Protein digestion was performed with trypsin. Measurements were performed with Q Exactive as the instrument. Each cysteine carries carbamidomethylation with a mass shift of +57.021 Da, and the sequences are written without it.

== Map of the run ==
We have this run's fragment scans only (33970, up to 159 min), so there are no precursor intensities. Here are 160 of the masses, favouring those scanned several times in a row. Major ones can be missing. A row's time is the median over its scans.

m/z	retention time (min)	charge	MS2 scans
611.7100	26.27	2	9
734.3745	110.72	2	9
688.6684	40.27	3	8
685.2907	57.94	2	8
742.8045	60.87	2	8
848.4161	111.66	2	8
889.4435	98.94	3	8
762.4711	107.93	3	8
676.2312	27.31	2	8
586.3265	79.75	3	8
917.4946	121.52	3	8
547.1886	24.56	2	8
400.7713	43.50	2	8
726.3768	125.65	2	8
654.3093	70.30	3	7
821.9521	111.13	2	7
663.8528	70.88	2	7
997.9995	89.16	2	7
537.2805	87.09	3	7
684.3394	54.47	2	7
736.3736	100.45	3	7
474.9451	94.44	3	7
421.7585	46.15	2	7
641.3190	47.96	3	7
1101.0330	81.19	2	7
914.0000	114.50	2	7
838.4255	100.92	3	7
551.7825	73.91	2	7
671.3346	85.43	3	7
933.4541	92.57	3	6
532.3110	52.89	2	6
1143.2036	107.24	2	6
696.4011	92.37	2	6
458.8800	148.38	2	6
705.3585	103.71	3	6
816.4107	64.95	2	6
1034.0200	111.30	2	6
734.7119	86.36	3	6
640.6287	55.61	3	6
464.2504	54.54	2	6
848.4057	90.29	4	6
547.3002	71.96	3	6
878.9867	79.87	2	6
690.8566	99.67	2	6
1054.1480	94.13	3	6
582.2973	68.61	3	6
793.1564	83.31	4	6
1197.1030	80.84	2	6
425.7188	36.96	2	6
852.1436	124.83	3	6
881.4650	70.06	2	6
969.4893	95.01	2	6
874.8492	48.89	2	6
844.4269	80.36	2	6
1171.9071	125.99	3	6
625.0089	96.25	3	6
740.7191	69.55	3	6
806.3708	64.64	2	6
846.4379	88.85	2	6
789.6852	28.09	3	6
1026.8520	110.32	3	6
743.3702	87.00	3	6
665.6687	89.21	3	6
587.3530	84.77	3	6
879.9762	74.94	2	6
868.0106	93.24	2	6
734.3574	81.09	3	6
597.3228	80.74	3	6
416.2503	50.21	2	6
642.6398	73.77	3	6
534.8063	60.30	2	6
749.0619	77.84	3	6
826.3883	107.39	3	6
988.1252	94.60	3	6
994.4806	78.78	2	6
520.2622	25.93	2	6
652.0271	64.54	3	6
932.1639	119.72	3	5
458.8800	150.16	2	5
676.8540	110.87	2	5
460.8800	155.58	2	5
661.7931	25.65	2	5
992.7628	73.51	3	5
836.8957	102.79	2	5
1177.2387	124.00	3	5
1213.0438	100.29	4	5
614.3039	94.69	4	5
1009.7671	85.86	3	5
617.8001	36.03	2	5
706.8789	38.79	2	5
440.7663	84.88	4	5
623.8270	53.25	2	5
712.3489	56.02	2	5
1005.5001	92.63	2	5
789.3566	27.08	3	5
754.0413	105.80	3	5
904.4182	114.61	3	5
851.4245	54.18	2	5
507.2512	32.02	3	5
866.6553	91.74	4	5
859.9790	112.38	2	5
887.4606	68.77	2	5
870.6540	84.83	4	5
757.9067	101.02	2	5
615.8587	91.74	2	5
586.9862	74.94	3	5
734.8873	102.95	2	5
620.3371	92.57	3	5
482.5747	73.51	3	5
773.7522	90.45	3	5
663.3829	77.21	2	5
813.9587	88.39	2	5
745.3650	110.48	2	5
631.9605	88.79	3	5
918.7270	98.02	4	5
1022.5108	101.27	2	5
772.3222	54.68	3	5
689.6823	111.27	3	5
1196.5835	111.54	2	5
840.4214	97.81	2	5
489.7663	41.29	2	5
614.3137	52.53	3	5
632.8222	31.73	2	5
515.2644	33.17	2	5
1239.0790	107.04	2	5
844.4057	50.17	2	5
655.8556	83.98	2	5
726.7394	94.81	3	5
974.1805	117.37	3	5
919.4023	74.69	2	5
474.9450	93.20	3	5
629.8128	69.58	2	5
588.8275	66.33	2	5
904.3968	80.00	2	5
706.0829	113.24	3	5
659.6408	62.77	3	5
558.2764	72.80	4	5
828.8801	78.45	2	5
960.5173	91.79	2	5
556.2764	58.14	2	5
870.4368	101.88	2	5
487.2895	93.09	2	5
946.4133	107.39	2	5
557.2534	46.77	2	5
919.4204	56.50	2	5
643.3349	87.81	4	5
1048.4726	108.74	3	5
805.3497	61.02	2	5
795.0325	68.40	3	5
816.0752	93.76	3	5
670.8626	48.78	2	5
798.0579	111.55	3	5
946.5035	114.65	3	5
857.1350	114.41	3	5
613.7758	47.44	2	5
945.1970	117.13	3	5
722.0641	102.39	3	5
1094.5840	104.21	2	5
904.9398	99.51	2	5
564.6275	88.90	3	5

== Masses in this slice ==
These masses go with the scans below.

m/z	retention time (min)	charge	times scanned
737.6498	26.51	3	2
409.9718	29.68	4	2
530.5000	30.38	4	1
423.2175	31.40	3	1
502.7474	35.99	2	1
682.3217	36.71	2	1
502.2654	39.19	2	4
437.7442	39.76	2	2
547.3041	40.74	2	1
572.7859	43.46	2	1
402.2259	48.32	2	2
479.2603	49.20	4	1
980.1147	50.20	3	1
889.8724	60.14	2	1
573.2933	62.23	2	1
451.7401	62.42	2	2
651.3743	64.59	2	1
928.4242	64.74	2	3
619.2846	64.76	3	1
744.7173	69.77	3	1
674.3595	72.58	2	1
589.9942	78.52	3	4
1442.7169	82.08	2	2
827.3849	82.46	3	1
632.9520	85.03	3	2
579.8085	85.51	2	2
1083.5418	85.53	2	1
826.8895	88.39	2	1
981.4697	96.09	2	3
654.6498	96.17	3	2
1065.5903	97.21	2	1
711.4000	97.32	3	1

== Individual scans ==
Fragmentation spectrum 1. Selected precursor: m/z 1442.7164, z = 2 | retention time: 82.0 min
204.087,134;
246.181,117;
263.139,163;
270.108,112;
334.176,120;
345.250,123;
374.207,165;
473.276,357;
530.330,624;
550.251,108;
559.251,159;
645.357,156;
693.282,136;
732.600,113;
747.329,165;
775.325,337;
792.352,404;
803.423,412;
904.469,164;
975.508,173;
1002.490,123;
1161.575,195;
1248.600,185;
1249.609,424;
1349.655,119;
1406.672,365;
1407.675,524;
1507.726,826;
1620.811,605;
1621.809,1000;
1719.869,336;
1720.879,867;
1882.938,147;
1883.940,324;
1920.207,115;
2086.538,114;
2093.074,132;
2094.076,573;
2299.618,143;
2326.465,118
Labelled peaks: no assignments
Best hit: unknown

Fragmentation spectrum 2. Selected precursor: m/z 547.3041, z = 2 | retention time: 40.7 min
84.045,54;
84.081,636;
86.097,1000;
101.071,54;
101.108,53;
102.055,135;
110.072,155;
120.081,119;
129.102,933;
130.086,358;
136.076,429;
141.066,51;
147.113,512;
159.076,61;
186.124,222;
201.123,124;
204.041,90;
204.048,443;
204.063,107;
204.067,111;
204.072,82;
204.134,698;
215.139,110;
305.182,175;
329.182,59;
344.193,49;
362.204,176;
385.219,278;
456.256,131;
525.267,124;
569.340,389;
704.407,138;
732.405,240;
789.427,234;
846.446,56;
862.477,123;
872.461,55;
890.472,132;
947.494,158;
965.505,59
Labelled peaks: 147.113 [y1 +K] | 204.134 [y2 +G] | 305.182 [y3 +T] | 362.204 [y4 +G] | 525.267 [y5 +Y] | 385.219 [b3 +RLD] | 456.256 [b4 +A] | 569.340 [b5 +L] | 732.405 [b6 +Y] | 789.427 [b7 +G] | 890.472 [b8 +T] | 947.494 [b9 +G] | 129.102 [y1-H2O] | 130.086 [y1-NH3] | 186.124 [y2-H2O] | 344.193 [y4-H2O] | 872.461 [b8-H2O] | 704.407 [a6] | 862.477 [a8] | 141.066 [int GT-H2O] | 159.076 [int GT] | 84.081 [imm(K-NH3)] | 86.097 [imm(L/I)] | 101.108 [imm(K)] | 136.076 [imm(Y)]
Best hit: RLDALYGTGK (high, 99%)

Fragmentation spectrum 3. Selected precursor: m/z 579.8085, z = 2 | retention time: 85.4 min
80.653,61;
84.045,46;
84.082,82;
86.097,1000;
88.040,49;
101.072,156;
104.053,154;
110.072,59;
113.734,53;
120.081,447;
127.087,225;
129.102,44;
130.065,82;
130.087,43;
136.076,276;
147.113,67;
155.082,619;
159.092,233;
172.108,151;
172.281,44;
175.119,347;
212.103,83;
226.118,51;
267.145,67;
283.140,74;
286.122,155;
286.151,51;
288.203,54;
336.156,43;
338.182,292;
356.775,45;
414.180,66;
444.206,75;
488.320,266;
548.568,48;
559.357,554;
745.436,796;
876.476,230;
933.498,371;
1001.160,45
Labelled peaks: 175.119 [y1 +R] | 288.203 [y2 +L] | 488.320 [y4 +SL] | 559.357 [y5 +A] | 745.436 [y6 +W] | 876.476 [y7 +M] | 933.498 [y8 +G] | 226.118 [b3 +AGP] | 283.140 [b4 +G] | 414.180 [b5 +M] | 101.072 [a2] | 127.087 [int GP-CO] | 155.082 [int GP] | 212.103 [int GPG] | 286.122 [int PGM] | 86.097 [imm(L/I)] | 104.053 [imm(M)] | 159.092 [imm(W)]
Best hit: AGPGMWASLLR (high, 99%)

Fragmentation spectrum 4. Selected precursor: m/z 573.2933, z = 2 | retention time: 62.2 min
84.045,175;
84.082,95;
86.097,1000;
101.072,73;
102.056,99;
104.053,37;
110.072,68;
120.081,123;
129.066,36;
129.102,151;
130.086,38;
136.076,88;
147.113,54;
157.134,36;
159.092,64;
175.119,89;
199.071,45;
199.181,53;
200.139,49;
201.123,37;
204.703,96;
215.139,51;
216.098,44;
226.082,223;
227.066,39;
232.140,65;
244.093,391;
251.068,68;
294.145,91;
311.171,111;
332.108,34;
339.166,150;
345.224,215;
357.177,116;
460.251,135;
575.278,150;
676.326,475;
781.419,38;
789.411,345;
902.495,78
Labelled peaks: 175.119 [y1 +R] | 232.140 [y2 +G] | 345.224 [y3 +L] | 460.251 [y4 +D] | 575.278 [y5 +D] | 676.326 [y6 +T] | 789.411 [y7 +L] | 902.495 [y8 +L] | 244.093 [b2 +EN] | 357.177 [b3 +L] | 226.082 [b2-H2O] | 227.066 [b2-NH3] | 339.166 [b3-H2O] | 102.056 [a1] | 216.098 [a2] | 215.139 [int LT] | 332.108 [int TDD] | 84.045 [imm(E-H2O)] | 86.097 [imm(L/I)]
Best hit: ENLLTDDLGR (high, 99%)

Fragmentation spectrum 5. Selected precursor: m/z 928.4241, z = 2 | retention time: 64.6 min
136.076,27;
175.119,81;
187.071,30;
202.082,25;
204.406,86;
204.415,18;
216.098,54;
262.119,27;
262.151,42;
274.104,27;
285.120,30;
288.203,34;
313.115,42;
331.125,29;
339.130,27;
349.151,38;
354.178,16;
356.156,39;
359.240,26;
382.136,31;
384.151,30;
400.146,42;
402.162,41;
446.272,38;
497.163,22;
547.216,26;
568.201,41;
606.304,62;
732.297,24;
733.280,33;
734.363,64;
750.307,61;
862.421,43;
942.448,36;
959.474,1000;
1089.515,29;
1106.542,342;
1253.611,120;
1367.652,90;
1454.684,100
Labelled peaks: 175.119 [y1 +R] | 288.203 [y2 +L] | 359.240 [y3 +A] | 446.272 [y4 +S] | 606.304 [y5 +C] | 734.363 [y6 +Q] | 862.421 [y7 +Q] | 959.474 [y8 +P] | 1106.542 [y9 +F] | 1253.611 [y10 +F] | 1367.652 [y11 +N] | 1454.684 [y12 +S] | 187.071 [b2 +AD] | 274.104 [b3 +S] | 331.125 [b4 +G] | 402.162 [b5 +A] | 750.307 [b8 +SNF] | 942.448 [y8-NH3] | 1089.515 [y9-NH3] | 313.115 [b4-H2O] | 384.151 [b5-H2O] | 732.297 [b8-H2O] | 733.280 [b8-NH3] | 202.082 [int SN] | 216.098 [int SGA] | 262.119 [int NF] | 349.151 [int SNF] | 354.178 [int PQQ]
Best hit: ADSGASNFFPQQCSALR (high, 99%)

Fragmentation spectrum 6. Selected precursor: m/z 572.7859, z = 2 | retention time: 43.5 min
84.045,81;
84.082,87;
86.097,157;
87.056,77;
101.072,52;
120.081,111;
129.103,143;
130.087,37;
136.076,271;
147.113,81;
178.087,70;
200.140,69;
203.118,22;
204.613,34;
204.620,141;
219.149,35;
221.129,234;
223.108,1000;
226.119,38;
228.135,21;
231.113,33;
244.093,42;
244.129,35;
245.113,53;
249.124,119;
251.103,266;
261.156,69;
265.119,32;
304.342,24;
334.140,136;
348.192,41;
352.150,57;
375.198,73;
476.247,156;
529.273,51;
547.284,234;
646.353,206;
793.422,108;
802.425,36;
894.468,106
Labelled peaks: 147.113 [y1 +K] | 261.156 [y2 +N] | 375.198 [y3 +N] | 476.247 [y4 +T] | 547.284 [y5 +A] | 646.353 [y6 +V] | 793.422 [y7 +F] | 894.468 [y8 +T] | 529.273 [y9++ +Y] | 251.103 [b2 +SY] | 352.150 [b3 +T] | 129.103 [y1-H2O] | 130.087 [y1-NH3] | 244.129 [y2-NH3] | 334.140 [b3-H2O] | 223.108 [a2] | 221.129 [int TF-CO] | 231.113 [int TF-H2O] | 249.124 [int TF] | 265.119 [int YT] | 348.192 [int TFV] | 84.082 [imm(K-NH3)] | 87.056 [imm(N)] | 120.081 [imm(F)] | 136.076 [imm(Y)]
Best hit: SYTFVATNNK (high, 99%)

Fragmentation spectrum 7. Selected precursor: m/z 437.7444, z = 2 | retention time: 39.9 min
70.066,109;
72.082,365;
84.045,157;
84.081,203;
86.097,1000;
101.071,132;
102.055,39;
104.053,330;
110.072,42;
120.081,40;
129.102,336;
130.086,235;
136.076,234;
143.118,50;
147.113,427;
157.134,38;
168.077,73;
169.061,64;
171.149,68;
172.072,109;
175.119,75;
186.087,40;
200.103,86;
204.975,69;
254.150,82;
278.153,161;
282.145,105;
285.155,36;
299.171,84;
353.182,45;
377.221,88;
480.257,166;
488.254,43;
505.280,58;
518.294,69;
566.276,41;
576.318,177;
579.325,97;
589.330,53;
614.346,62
Labelled peaks: 147.113 [y1 +K] | 278.153 [y2 +M] | 377.221 [y3 +V] | 505.280 [y4 +Q] | 576.318 [y5 +A] | 186.087 [b2 +QG] | 299.171 [b3 +I] | 129.102 [y1-H2O] | 130.086 [y1-NH3] | 488.254 [y4-NH3] | 168.077 [b2-H2O] | 169.061 [b2-NH3] | 282.145 [b3-NH3] | 353.182 [b4-NH3] | 480.257 [b5-H2O] | 579.325 [b6-H2O] | 101.071 [a1] | 200.103 [int AQ] | 72.082 [imm(V)] | 84.045 [imm(Q-NH3)] | 84.081 [imm(K-NH3)] | 86.097 [imm(L/I)] | 104.053 [imm(M)]
Best hit: QGIAQVMK (high, 99%)

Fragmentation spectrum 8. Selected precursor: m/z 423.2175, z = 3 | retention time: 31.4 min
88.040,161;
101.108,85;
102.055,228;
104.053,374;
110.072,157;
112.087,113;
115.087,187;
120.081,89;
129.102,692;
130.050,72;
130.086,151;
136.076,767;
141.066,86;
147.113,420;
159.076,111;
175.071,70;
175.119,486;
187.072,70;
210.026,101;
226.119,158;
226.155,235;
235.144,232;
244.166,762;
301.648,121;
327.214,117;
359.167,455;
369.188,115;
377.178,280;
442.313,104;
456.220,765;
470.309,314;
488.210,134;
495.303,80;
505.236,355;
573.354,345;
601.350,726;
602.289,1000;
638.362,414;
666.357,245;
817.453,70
Labelled peaks: 175.119 [y1 +R] | 377.178 [y3 +SD] | 505.236 [y4 +Q] | 602.289 [y5 +P] | 301.648 [y5++] | 359.167 [b3 +DSR] | 456.220 [b4 +P] | 666.357 [b6 +PI] | 488.210 [y4-NH3] | 88.040 [a1] | 175.071 [a2] | 638.362 [a6] | 112.087 [imm(R-NH3)]
Best hit: DSRPPIPQSDR (high, 99%)

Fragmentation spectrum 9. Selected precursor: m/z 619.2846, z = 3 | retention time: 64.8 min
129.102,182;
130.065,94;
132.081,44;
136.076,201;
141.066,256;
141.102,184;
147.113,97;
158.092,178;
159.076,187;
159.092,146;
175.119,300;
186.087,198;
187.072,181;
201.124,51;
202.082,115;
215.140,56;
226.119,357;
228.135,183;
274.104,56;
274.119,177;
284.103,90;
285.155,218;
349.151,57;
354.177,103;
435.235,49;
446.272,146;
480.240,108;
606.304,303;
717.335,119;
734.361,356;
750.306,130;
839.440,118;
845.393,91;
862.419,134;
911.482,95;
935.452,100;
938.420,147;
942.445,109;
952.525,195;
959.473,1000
Same neutral mass as scan 5, in a different charge state and at about the same time. The peaks in common include that scan's b3, b8, y1, y4, y5, y6, y7 and y8.
Labelled peaks: 175.119 [y1 +R] | 446.272 [y4 +SAL] | 606.304 [y5 +C] | 734.361 [y6 +Q] | 862.419 [y7 +Q] | 959.473 [y8 +P] | 480.240 [y8++] | 187.072 [b2 +AD] | 274.104 [b3 +S] | 750.306 [b8] | 158.092 [y1-NH3] | 717.335 [y6-NH3] | 845.393 [y7-NH3] | 942.445 [y8-NH3] | 159.076 [a2] | 202.082 [int SN] | 226.119 [int PQ] | 349.151 [int SNF] | 354.177 [int PQQ]
Best hit: ADSGASNFFPQQCSALR (high, 99%)

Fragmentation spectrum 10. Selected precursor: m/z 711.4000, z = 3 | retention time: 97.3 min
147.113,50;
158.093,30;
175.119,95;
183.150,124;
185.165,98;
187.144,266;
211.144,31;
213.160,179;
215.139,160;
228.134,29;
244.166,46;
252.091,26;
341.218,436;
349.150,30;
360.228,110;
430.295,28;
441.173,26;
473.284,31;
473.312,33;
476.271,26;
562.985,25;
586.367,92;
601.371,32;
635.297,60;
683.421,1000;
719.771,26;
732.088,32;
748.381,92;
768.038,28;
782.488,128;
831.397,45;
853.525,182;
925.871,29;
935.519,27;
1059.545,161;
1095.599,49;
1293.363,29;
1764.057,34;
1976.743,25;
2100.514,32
Labelled peaks: 175.119 [y1 +R] | 473.284 [y4 +NLA] | 586.367 [y5 +L] | 683.421 [y6 +P] | 782.488 [y7 +V] | 853.525 [y8 +A] | 213.160 [b2 +VL] | 360.228 [b3 +F] | 473.312 [b4 +L] | 601.371 [b5 +Q] | 1059.545 [b11] | 158.093 [y1-NH3] | 185.165 [a2] | 183.150 [int PL-CO] | 211.144 [int PL] | 228.134 [int LN] | 341.218 [int LNL]
Best hit: VLFLQGGGTGEFAAVPLNLAR with an M+2 precursor (high, 99%)

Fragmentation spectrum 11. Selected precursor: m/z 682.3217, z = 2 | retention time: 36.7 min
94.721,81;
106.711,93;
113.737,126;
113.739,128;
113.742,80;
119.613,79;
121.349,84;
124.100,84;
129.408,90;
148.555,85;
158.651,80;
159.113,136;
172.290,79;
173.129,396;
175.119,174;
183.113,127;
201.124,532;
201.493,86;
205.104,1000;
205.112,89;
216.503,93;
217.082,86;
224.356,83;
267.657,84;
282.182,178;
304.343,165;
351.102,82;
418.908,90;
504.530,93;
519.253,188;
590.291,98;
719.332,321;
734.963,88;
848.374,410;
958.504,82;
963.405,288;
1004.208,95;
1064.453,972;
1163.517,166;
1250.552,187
Labelled peaks: 175.119 [y1 +R] | 519.253 [y4 +SQE] | 590.291 [y5 +A] | 719.332 [y6 +E] | 848.374 [y7 +E] | 963.405 [y8 +D] | 1064.453 [y9 +T] | 1163.517 [y10 +V] | 1250.552 [y11 +S] | 201.124 [b2 +IS] | 183.113 [b2-H2O] | 282.182 [b3-H2O] | 173.129 [a2] | 217.082 [int TD]
Best hit: ISVTDEEASQER (high, 99%)

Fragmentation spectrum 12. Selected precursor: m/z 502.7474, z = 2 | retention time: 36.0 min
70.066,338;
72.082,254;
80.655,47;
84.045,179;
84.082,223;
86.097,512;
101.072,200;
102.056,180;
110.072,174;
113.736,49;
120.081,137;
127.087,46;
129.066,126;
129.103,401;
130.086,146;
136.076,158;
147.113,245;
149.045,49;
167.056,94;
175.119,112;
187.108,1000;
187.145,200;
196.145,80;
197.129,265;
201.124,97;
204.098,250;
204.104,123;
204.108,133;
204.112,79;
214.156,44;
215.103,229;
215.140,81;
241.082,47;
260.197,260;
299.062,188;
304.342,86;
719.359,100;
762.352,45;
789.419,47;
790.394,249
Labelled peaks: 147.113 [y1 +K] | 260.197 [y2 +L] | 719.359 [y7] | 790.394 [y8 +A] | 215.103 [b2 +DV] | 129.103 [y1-H2O] | 130.086 [y1-NH3] | 187.108 [a2] | 101.072 [int AG-CO] | 129.066 [int AG] | 72.082 [imm(V)] | 84.045 [imm(E-H2O)] | 84.082 [imm(K-NH3)] | 86.097 [imm(L/I)] | 102.056 [imm(E)]
Best hit: DVAGSADELK (medium, 65%)

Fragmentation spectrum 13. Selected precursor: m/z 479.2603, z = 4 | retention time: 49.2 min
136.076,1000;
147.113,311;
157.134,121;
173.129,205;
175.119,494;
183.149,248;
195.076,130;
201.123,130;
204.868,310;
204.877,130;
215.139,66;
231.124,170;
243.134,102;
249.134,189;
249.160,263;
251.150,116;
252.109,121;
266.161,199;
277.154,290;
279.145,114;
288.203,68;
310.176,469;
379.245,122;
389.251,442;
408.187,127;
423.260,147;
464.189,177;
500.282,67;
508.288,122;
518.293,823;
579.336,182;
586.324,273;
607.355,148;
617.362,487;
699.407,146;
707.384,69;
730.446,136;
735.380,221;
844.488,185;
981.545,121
Labelled peaks: 175.119 [y1 +R] | 288.203 [y2 +L] | 389.251 [y3 +T] | 518.293 [y4 +E] | 617.362 [y5 +V] | 730.446 [y6 +I] | 844.488 [y7 +N] | 981.545 [y8 +H] | 266.161 [b2 +KH] | 379.245 [b3 +L] | 508.288 [b4 +E] | 607.355 [b5 +V] | 500.282 [y4-H2O] | 249.134 [b2-NH3] | 464.189 [int NPDH]
Best hit: KHLEVNPDHNIVETLR (high, 99%)

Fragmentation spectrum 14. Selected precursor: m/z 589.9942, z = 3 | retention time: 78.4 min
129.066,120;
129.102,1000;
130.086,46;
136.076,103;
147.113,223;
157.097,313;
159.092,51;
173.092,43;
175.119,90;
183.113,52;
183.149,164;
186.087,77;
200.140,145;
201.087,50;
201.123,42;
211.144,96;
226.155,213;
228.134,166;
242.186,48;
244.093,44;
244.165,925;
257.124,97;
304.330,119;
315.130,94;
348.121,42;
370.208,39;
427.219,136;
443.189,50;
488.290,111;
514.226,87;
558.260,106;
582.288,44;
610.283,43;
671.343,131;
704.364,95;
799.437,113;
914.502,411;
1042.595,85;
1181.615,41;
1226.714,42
Labelled peaks: 147.113 [y1 +K] | 244.165 [y2 +P] | 488.290 [y4 +ML] | 704.364 [y6 +TD] | 914.502 [y8 +PI] | 1042.595 [y9 +K] | 1226.714 [y11 +AL] | 157.097 [b2 +VG] | 228.134 [b3 +A] | 130.086 [y1-NH3] | 226.155 [y2-H2O] | 799.437 [y7-H2O] | 129.102 [a2] | 200.140 [a3] | 129.066 [int GA] | 173.092 [int AE-CO] | 183.149 [int PI-CO] | 186.087 [int NA] | 201.087 [int AE] | 211.144 [int PI] | 242.186 [int LK] | 244.093 [int EN] | 257.124 [int NAA] | 315.130 [int AEN] | 348.121 [int TDM] | 370.208 [int NAAL] | 427.219 [int PITD] | 558.260 [int PITDM] | 671.343 [int PITDML]
Best hit: VGAENAALKPITDMLPK (high, 99%)

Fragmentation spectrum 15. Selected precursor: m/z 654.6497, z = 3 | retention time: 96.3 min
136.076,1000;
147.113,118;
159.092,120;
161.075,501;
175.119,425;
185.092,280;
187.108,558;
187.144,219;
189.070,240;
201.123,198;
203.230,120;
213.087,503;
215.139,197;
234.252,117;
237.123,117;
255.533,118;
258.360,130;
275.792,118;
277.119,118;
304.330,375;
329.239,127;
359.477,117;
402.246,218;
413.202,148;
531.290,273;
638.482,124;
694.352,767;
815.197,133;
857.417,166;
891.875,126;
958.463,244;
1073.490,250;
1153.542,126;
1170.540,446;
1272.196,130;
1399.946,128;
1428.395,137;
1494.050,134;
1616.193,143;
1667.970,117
Labelled peaks: 175.119 [y1 +R] | 402.246 [y3 +NL] | 531.290 [y4 +E] | 694.352 [y5 +Y] | 857.417 [y6 +Y] | 958.463 [y7 +T] | 1073.490 [y8 +D] | 1170.540 [y9 +P] | 189.070 [b2 +GM] | 161.075 [a2] | 185.092 [int PD-CO] | 187.144 [int LT-CO] | 213.087 [int PD] | 215.139 [int LT] | 277.119 [int EF] | 136.076 [imm(Y)]
Best hit: GMEFLTIPDTYYENLR (high, 99%)

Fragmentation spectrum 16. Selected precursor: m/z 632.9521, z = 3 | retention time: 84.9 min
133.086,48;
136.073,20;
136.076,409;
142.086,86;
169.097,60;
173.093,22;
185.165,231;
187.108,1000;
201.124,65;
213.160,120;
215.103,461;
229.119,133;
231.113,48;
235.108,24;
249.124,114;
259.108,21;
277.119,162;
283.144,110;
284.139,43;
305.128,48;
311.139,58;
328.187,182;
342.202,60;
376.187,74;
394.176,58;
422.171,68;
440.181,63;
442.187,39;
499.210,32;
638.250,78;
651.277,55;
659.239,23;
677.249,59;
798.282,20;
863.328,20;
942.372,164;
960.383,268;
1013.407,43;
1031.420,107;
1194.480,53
Labelled peaks: 677.249 [y5] | 863.328 [y6 +W] | 960.383 [y7 +P] | 1031.420 [y8 +A] | 1194.480 [y9 +Y] | 215.103 [b2 +DV] | 328.187 [b3 +L] | 442.187 [y3-H2O] | 499.210 [y4-H2O] | 187.108 [a2] | 169.097 [int AP] | 185.165 [int VL-CO] | 201.124 [int VE-CO] | 213.160 [int VL] | 229.119 [int VE] | 235.108 [int YA] | 249.124 [int EF-CO] | 259.108 [int EF-H2O] | 277.119 [int EF] | 283.144 [int FY-CO] | 284.139 [int PW] | 311.139 [int FY] | 342.202 [int LVE] | 376.187 [int VEF] | 422.171 [int EFY-H2O] | 440.181 [int EFY] | 136.076 [imm(Y)]
Best hit: DVLVEFYAPWCGH[Oxidation]CK (medium, 70%)

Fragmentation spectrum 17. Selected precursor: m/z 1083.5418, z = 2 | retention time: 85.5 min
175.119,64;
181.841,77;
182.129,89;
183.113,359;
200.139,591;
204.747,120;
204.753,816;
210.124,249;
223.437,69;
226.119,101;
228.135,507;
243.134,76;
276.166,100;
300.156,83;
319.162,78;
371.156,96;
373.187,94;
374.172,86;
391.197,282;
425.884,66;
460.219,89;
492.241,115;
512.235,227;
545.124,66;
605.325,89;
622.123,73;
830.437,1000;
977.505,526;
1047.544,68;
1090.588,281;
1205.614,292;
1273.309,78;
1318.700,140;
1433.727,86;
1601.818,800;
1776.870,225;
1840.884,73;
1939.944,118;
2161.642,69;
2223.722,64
Labelled peaks: 175.119 [y1 +R] | 276.166 [y2 +T] | 492.241 [y4 +SE] | 605.325 [y5 +I] | 830.437 [y8 +PGA] | 977.505 [y9 +F] | 1090.588 [y10 +I] | 1205.614 [y11 +D] | 1318.700 [y12 +I] | 1433.727 [y13 +D] | 1601.818 [y15 +PA] | 228.135 [b2 +QV] | 391.197 [b3 +Y] | 210.124 [b2-H2O] | 373.187 [b3-H2O] | 374.172 [b3-NH3] | 460.219 [b4-H2O] | 200.139 [a2] | 226.119 [int PGA] | 300.156 [int ADI] | 371.156 [int SPAD] | 512.235 [int PADID]
Best hit: QVYSSPADIDIFPGAISETR (high, 99%)

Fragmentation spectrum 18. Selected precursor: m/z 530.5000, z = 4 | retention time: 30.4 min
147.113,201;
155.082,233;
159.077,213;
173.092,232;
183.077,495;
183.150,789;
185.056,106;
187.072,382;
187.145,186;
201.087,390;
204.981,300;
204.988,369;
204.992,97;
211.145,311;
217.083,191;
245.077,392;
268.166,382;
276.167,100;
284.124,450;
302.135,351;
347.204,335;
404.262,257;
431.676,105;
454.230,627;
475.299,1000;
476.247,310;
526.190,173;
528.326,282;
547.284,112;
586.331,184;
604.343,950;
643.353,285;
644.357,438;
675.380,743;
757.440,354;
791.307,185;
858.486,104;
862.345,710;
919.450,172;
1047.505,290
Labelled peaks: 147.113 [y1 +K] | 404.262 [y3 +TR] | 475.299 [y4 +A] | 604.343 [y5 +E] | 675.380 [y6 +A] | 919.450 [y8 +DE] | 1047.505 [y10 +GA] | 187.072 [b2 +AD] | 526.190 [b5 +SHD] | 791.307 [b8 +AHG] | 862.345 [b9 +A] | 431.676 [b9++] | 586.331 [y5-H2O] | 159.077 [a2] | 155.082 [int AT-H2O] | 173.092 [int AT] | 183.077 [int EA-H2O] | 183.150 [int PL-CO] | 201.087 [int EA] | 211.145 [int PL] | 217.083 [int DE-CO] | 245.077 [int DE] | 268.166 [int PLG] | 284.124 [int EAT-H2O] | 302.135 [int EAT] | 454.230 [int PLGAD]
Best hit: ADSHDAHGAPLGADEAEATRK (high, 99%)

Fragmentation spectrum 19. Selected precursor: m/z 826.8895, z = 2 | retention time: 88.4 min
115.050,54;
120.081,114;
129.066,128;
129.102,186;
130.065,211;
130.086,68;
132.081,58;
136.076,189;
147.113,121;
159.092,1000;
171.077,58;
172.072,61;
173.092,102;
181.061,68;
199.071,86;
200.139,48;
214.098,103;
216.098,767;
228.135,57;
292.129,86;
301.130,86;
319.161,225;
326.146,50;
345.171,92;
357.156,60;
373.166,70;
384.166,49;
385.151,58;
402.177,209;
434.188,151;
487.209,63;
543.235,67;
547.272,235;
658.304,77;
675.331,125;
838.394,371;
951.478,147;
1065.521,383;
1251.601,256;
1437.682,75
Labelled peaks: 147.113 [y1 +K] | 319.161 [y3 +GD] | 434.188 [y4 +D] | 547.272 [y5 +L] | 675.331 [y6 +Q] | 838.394 [y7 +Y] | 951.478 [y8 +L] | 1065.521 [y9 +N] | 1251.601 [y10 +W] | 1437.682 [y11 +W] | 216.098 [b2 +TN] | 402.177 [b3 +W] | 129.102 [y1-H2O] | 130.086 [y1-NH3] | 658.304 [y6-NH3] | 199.071 [b2-NH3] | 384.166 [b3-H2O] | 385.151 [b3-NH3] | 200.139 [int NL-CO] | 228.135 [int NL] | 292.129 [int YQ] | 301.130 [int NW] | 345.171 [int WW-CO] | 373.166 [int WW] | 487.209 [int NWW] | 136.076 [imm(Y)] | 159.092 [imm(W)]
Best hit: TNWWNLYQLDGDK (high, 99%)

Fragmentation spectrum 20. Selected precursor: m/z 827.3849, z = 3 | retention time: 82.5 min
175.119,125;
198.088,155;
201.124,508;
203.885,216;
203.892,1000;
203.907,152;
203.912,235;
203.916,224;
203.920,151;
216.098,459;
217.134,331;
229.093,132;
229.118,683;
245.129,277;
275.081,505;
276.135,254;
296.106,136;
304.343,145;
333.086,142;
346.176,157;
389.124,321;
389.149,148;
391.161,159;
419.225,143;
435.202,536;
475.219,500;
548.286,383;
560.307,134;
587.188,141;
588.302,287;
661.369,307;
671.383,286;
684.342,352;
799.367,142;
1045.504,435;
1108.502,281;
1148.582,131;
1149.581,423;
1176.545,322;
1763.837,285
Labelled peaks: 419.225 [y4] | 684.342 [y6 +HQ] | 799.367 [y7 +D] | 1045.504 [y9 +FV] | 1176.545 [y10 +M] | 1763.837 [y15] | 216.098 [b2 +TN] | 198.088 [b2-H2O] | 587.188 [b5-NH3] | 346.176 [int PFT] | 389.124 [int NCN] | 475.219 [int PFTE] | 588.302 [int PFTEI]
Best hit: TNCNNIPFTEIMFVDHQTGNK (fairly high, 90%)
Another precursor seems to contribute: VEFQDCLVLLCQK/2 at m/z 826.41, with 229.118 [b2] | 435.202 [y3] | 548.286 [y4] | 661.369 [y5] | 1148.582 [y9]

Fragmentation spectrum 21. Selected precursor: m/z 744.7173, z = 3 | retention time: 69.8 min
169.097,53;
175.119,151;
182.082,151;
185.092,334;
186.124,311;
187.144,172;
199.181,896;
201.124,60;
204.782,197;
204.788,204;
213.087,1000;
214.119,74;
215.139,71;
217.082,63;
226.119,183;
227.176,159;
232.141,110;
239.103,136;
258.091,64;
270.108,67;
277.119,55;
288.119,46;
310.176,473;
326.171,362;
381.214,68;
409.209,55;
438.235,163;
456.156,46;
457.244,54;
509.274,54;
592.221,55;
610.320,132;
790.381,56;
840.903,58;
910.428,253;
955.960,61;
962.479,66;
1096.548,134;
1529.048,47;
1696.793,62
Labelled peaks: 310.176 [y2 +YK] | 381.214 [y3 +A] | 438.235 [y4 +G] | 509.274 [y5 +A] | 610.320 [y6 +T] | 910.428 [y9 +GNE] | 790.381 [y15++] | 840.903 [y16++ +T] | 227.176 [b2 +LI] | 199.181 [a2] | 326.171 [int IPD]
Best hit: LIPDLTVMRPADGNETAGAYK (fairly high, 90%)

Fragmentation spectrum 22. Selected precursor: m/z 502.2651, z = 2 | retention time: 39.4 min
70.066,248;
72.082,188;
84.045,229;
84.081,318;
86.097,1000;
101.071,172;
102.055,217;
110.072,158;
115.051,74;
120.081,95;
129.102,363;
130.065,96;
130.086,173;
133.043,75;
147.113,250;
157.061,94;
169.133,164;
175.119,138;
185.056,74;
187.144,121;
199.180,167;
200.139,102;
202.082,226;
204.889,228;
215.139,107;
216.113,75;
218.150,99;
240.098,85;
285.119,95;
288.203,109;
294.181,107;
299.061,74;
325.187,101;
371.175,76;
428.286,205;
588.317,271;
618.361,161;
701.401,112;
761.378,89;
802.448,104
Labelled peaks: 147.113 [y1 +K] | 218.150 [y2 +A] | 428.286 [y4 +PL] | 588.317 [y5 +C] | 701.401 [y6 +I] | 802.448 [y7 +T] | 202.082 [b2 +SN] | 129.102 [y1-H2O] | 130.086 [y1-NH3] | 200.139 [y2-H2O] | 185.056 [b2-NH3] | 285.119 [b3-H2O] | 187.144 [int TI-CO] | 215.139 [int TI] | 371.175 [int ICP] | 70.066 [imm(P)] | 84.081 [imm(K-NH3)] | 86.097 [imm(L/I)] | 133.043 [imm(C(cam))]
Best hit: SNTICPLAK (high, 99%)

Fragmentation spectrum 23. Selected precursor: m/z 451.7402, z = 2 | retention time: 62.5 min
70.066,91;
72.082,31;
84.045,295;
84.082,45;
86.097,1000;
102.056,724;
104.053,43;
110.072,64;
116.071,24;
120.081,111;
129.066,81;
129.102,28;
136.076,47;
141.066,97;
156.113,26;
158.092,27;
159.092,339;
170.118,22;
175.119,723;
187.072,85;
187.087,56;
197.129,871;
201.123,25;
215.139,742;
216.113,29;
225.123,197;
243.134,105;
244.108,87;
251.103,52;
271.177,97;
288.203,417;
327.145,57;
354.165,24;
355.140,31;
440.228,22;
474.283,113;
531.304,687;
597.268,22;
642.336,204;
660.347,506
Labelled peaks: 175.119 [y1 +R] | 288.203 [y2 +I] | 474.283 [y3 +W] | 531.304 [y4 +G] | 660.347 [y5 +E] | 243.134 [b2 +EL] | 158.092 [y1-NH3] | 271.177 [y2-NH3] | 642.336 [y5-H2O] | 225.123 [b2-H2O] | 354.165 [b3-H2O] | 597.268 [b5-H2O] | 102.056 [a1] | 215.139 [a2] | 187.072 [int EG] | 216.113 [int GW-CO] | 244.108 [int GW] | 84.045 [imm(E-H2O)] | 86.097 [imm(L/I)] | 159.092 [imm(W)]
Best hit: ELEGWIR (fairly high, 90%)

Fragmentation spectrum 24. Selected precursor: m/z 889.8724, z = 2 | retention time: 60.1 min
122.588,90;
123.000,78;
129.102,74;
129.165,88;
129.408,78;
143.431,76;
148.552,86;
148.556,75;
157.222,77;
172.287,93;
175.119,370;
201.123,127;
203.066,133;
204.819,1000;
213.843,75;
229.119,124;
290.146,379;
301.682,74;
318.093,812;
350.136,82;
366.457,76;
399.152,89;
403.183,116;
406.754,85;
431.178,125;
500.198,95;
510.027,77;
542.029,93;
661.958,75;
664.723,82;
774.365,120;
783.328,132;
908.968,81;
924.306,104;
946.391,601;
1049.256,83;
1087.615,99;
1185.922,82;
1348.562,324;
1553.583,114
Labelled peaks: 175.119 [y1 +R] | 290.146 [y2 +D] | 783.328 [y7] | 946.391 [y8 +Y] | 1348.562 [y12] | 203.066 [b2 +SD] | 318.093 [b3 +D] | 431.178 [b4 +I] | 500.198 [b5-H2O] | 403.183 [a4] | 201.123 [int IS] | 229.119 [int DI]
Best hit: SDDISDSIYSAGYDDR (fairly high, 90%)

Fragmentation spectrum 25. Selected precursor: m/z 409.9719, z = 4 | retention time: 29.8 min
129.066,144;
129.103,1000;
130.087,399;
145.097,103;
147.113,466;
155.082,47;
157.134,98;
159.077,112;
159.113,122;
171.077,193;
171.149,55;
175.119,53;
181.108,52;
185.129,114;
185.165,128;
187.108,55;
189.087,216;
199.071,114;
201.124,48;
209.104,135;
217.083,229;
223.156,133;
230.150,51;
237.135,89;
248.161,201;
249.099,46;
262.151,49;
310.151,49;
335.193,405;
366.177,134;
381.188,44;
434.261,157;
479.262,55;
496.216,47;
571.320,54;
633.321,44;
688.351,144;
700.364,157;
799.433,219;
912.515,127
Labelled peaks: 147.113 [y1 +K] | 248.161 [y2 +T] | 335.193 [y3 +S] | 434.261 [y4 +V] | 571.320 [y5 +H] | 700.364 [y6 +E] | 799.433 [y7 +V] | 912.515 [y8 +I] | 230.150 [b2 +KT] | 129.103 [y1-H2O] | 130.087 [y1-NH3] | 310.151 [int TAH] | 366.177 [int VEH] | 381.188 [int ATAH] | 479.262 [int HIVE]
Best hit: KTDATAHIVEHVSTK (high, 99%)

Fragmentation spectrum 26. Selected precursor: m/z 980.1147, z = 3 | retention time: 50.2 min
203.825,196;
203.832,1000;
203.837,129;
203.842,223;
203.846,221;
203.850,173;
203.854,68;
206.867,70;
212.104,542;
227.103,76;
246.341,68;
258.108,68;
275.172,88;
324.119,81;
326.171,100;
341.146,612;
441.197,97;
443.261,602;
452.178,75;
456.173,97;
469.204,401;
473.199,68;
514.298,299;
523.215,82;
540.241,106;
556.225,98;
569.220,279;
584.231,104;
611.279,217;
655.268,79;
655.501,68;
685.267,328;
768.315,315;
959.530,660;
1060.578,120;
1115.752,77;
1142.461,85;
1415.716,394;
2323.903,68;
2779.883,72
Labelled peaks: 275.172 [y2 +QK] | 443.261 [y4 +PA] | 514.298 [y5 +A] | 959.530 [y9] | 1060.578 [y10 +T] | 1415.716 [y13 +PEE] | 569.220 [b5] | 768.315 [b7 +QA] | 326.171 [int PVE] | 341.146 [int PNE] | 441.197 [int PVED] | 456.173 [int DPNE] | 469.204 [int PNEQ] | 540.241 [int PNEQA] | 556.225 [int PVEDD] | 611.279 [int PNEQAA] | 685.267 [int PVEDDE]
Best hit: [Acetyl]-ADPNEQAAPVEDDEPEETPGYKAPAQK (fairly high, 90%)

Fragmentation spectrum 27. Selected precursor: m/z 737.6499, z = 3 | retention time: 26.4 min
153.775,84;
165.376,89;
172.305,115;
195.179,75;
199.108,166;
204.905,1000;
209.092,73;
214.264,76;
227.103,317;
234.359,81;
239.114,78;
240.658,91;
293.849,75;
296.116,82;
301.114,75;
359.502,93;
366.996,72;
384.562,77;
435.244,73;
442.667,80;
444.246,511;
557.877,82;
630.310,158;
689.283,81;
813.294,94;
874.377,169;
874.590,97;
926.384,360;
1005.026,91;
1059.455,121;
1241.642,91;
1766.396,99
Labelled peaks: 444.246 [y4] | 630.310 [y6 +GE] | 874.377 [y8 +DE] | 1059.455 [y10 +GQ] | 239.114 [b2 +TH] | 926.384 [b8] | 301.114 [int GQD]
Best hit: THQETEAEPEGQDEGEPAEK (fairly high, 90%)

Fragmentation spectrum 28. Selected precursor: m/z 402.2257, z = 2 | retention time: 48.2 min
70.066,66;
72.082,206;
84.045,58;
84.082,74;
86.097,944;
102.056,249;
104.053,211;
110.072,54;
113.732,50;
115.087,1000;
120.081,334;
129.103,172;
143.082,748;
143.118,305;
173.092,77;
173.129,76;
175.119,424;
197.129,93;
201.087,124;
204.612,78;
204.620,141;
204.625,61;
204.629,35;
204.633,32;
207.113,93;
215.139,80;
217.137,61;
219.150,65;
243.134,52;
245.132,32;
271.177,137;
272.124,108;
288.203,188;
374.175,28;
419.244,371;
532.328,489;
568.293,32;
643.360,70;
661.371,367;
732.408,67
Labelled peaks: 175.119 [y1 +R] | 288.203 [y2 +L] | 419.244 [y3 +M] | 532.328 [y4 +L] | 661.371 [y5 +E] | 732.408 [y6 +A] | 143.082 [b2 +AA] | 272.124 [b3 +E] | 271.177 [y2-NH3] | 643.360 [y5-H2O] | 115.087 [a2] | 173.092 [int AE-CO] | 201.087 [int AE] | 215.139 [int EL-CO] | 217.137 [int LM-CO] | 243.134 [int EL] | 245.132 [int LM] | 374.175 [int ELM] | 84.045 [imm(E-H2O)] | 86.097 [imm(L/I)] | 102.056 [imm(E)] | 104.053 [imm(M)]
Best hit: AAELMLR (high, 99%)

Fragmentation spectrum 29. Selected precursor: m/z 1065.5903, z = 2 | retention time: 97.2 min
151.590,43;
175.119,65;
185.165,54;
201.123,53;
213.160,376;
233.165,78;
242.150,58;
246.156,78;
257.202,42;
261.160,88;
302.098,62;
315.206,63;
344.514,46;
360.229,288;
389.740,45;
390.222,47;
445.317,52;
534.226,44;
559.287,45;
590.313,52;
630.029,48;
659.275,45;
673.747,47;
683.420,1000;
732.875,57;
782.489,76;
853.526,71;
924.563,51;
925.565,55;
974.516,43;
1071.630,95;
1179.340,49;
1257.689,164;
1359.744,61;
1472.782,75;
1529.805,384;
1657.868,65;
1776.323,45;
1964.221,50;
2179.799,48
Labelled peaks: 175.119 [y1 +R] | 246.156 [y2 +A] | 683.420 [y6] | 782.489 [y7 +V] | 853.526 [y8 +A] | 924.563 [y9 +A] | 1071.630 [y10 +F] | 1257.689 [y12 +GE] | 1472.782 [y15 +GGT] | 1529.805 [y16 +G] | 213.160 [b2 +VL] | 360.229 [b3 +F] | 185.165 [a2] | 233.165 [int LF-CO] | 242.150 [int LQ] | 261.160 [int LF] | 925.565 [y9 13C]
Best hit: VLFLQGGGTGEFAAVPLNLAR (high, 99%)

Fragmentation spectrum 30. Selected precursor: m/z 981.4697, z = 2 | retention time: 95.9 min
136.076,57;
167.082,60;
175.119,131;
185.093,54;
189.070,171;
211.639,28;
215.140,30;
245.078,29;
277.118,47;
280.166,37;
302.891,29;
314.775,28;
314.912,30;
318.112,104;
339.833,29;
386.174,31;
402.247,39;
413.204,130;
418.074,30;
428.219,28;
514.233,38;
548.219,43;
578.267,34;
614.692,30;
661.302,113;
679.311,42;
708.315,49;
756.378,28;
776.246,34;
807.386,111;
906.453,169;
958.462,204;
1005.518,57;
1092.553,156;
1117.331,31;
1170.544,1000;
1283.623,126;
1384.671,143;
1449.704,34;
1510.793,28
The same neutral mass as scan 15, at another charge and at about the same time. Shared peaks include that scan's b2, y1, y3, y7 and y9.
Labelled peaks: 175.119 [y1 +R] | 402.247 [y3 +NL] | 958.462 [y7] | 1170.544 [y9 +PD] | 1283.623 [y10 +I] | 1384.671 [y11 +T] | 189.070 [b2 +GM] | 318.112 [b3 +E] | 578.267 [b5 +FL] | 679.311 [b6 +T] | 661.302 [b6-H2O] | 215.140 [int LT] | 277.118 [int EF] | 136.076 [imm(Y)]
Best hit: GMEFLTIPDTYYENLR (high, 99%)

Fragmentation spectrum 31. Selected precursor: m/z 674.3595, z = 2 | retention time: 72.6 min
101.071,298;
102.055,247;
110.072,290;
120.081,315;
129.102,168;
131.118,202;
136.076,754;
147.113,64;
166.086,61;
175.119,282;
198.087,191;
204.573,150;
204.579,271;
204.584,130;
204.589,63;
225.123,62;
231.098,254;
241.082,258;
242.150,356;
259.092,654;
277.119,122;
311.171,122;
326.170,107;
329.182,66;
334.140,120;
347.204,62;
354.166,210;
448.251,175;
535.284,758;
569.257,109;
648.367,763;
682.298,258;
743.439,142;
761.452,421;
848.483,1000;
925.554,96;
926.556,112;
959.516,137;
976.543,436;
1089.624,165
Labelled peaks: 175.119 [y1 +R] | 347.204 [y3 +AT] | 448.251 [y4 +T] | 535.284 [y5 +S] | 648.367 [y6 +L] | 761.452 [y7 +L] | 848.483 [y8 +S] | 976.543 [y9 +Q] | 1089.624 [y10 +L] | 259.092 [b2 +EE] | 743.439 [y7-H2O] | 959.516 [y9-NH3] | 241.082 [b2-H2O] | 354.166 [b3-H2O] | 569.257 [b5-H2O] | 102.055 [a1] | 231.098 [a2] | 242.150 [int LQ] | 311.171 [int LQS-H2O] | 329.182 [int LQS] | 101.071 [imm(Q)]
Best hit: EELQSLLSTATR (high, 99%)

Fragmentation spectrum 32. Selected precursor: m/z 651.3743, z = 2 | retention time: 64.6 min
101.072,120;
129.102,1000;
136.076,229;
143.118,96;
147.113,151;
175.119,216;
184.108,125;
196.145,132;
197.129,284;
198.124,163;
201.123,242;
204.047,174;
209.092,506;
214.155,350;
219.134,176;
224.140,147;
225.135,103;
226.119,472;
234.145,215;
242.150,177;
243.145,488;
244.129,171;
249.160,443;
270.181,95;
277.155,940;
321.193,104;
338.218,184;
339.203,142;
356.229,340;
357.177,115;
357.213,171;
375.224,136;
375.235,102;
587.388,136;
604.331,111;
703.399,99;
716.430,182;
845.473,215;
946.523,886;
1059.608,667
Labelled peaks: 175.119 [y1 +R] | 375.235 [y3 +SI] | 587.388 [y5 +LV] | 716.430 [y6 +E] | 845.473 [y7 +E] | 946.523 [y8 +T] | 1059.608 [y9 +L] | 243.145 [b2 +NK] | 356.229 [b3 +L] | 225.135 [b2-H2O] | 226.119 [b2-NH3] | 338.218 [b3-H2O] | 339.203 [b3-NH3]
Best hit: NKLTEELVSIR (high, 99%)

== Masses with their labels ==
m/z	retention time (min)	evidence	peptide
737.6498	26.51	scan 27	THQETEAEPEGQDEGEPAEK
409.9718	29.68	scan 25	KTDATAHIVEHVSTK
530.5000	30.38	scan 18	ADSHDAHGAPLGADEAEATRK
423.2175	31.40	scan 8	DSRPPIPQSDR
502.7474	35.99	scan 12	DVAGSADELK (uncertain)
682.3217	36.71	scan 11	ISVTDEEASQER
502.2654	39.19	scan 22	SNTICPLAK
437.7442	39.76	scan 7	QGIAQVMK
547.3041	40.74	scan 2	RLDALYGTGK
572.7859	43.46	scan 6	SYTFVATNNK
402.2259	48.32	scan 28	AAELMLR
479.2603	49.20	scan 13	KHLEVNPDHNIVETLR
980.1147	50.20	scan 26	[Acetyl]-ADPNEQAAPVEDDEPEETPGYKAPAQK
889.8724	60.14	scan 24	SDDISDSIYSAGYDDR
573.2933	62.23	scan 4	ENLLTDDLGR
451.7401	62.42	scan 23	ELEGWIR
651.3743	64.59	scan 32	NKLTEELVSIR
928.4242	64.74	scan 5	ADSGASNFFPQQCSALR
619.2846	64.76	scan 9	ADSGASNFFPQQCSALR
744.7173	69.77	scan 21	LIPDLTVMRPADGNETAGAYK
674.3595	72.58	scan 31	EELQSLLSTATR
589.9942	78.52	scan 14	VGAENAALKPITDMLPK
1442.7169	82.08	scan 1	unlabelled
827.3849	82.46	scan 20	TNCNNIPFTEIMFVDHQTGNK
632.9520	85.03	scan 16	DVLVEFYAPWCGH[Oxidation]CK (uncertain)
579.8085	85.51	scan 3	AGPGMWASLLR
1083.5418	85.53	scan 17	QVYSSPADIDIFPGAISETR
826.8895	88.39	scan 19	TNWWNLYQLDGDK
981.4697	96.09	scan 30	GMEFLTIPDTYYENLR
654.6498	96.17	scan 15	GMEFLTIPDTYYENLR
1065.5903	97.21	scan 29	VLFLQGGGTGEFAAVPLNLAR
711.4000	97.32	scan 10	VLFLQGGGTGEFAAVPLNLAR with an M+2 precursor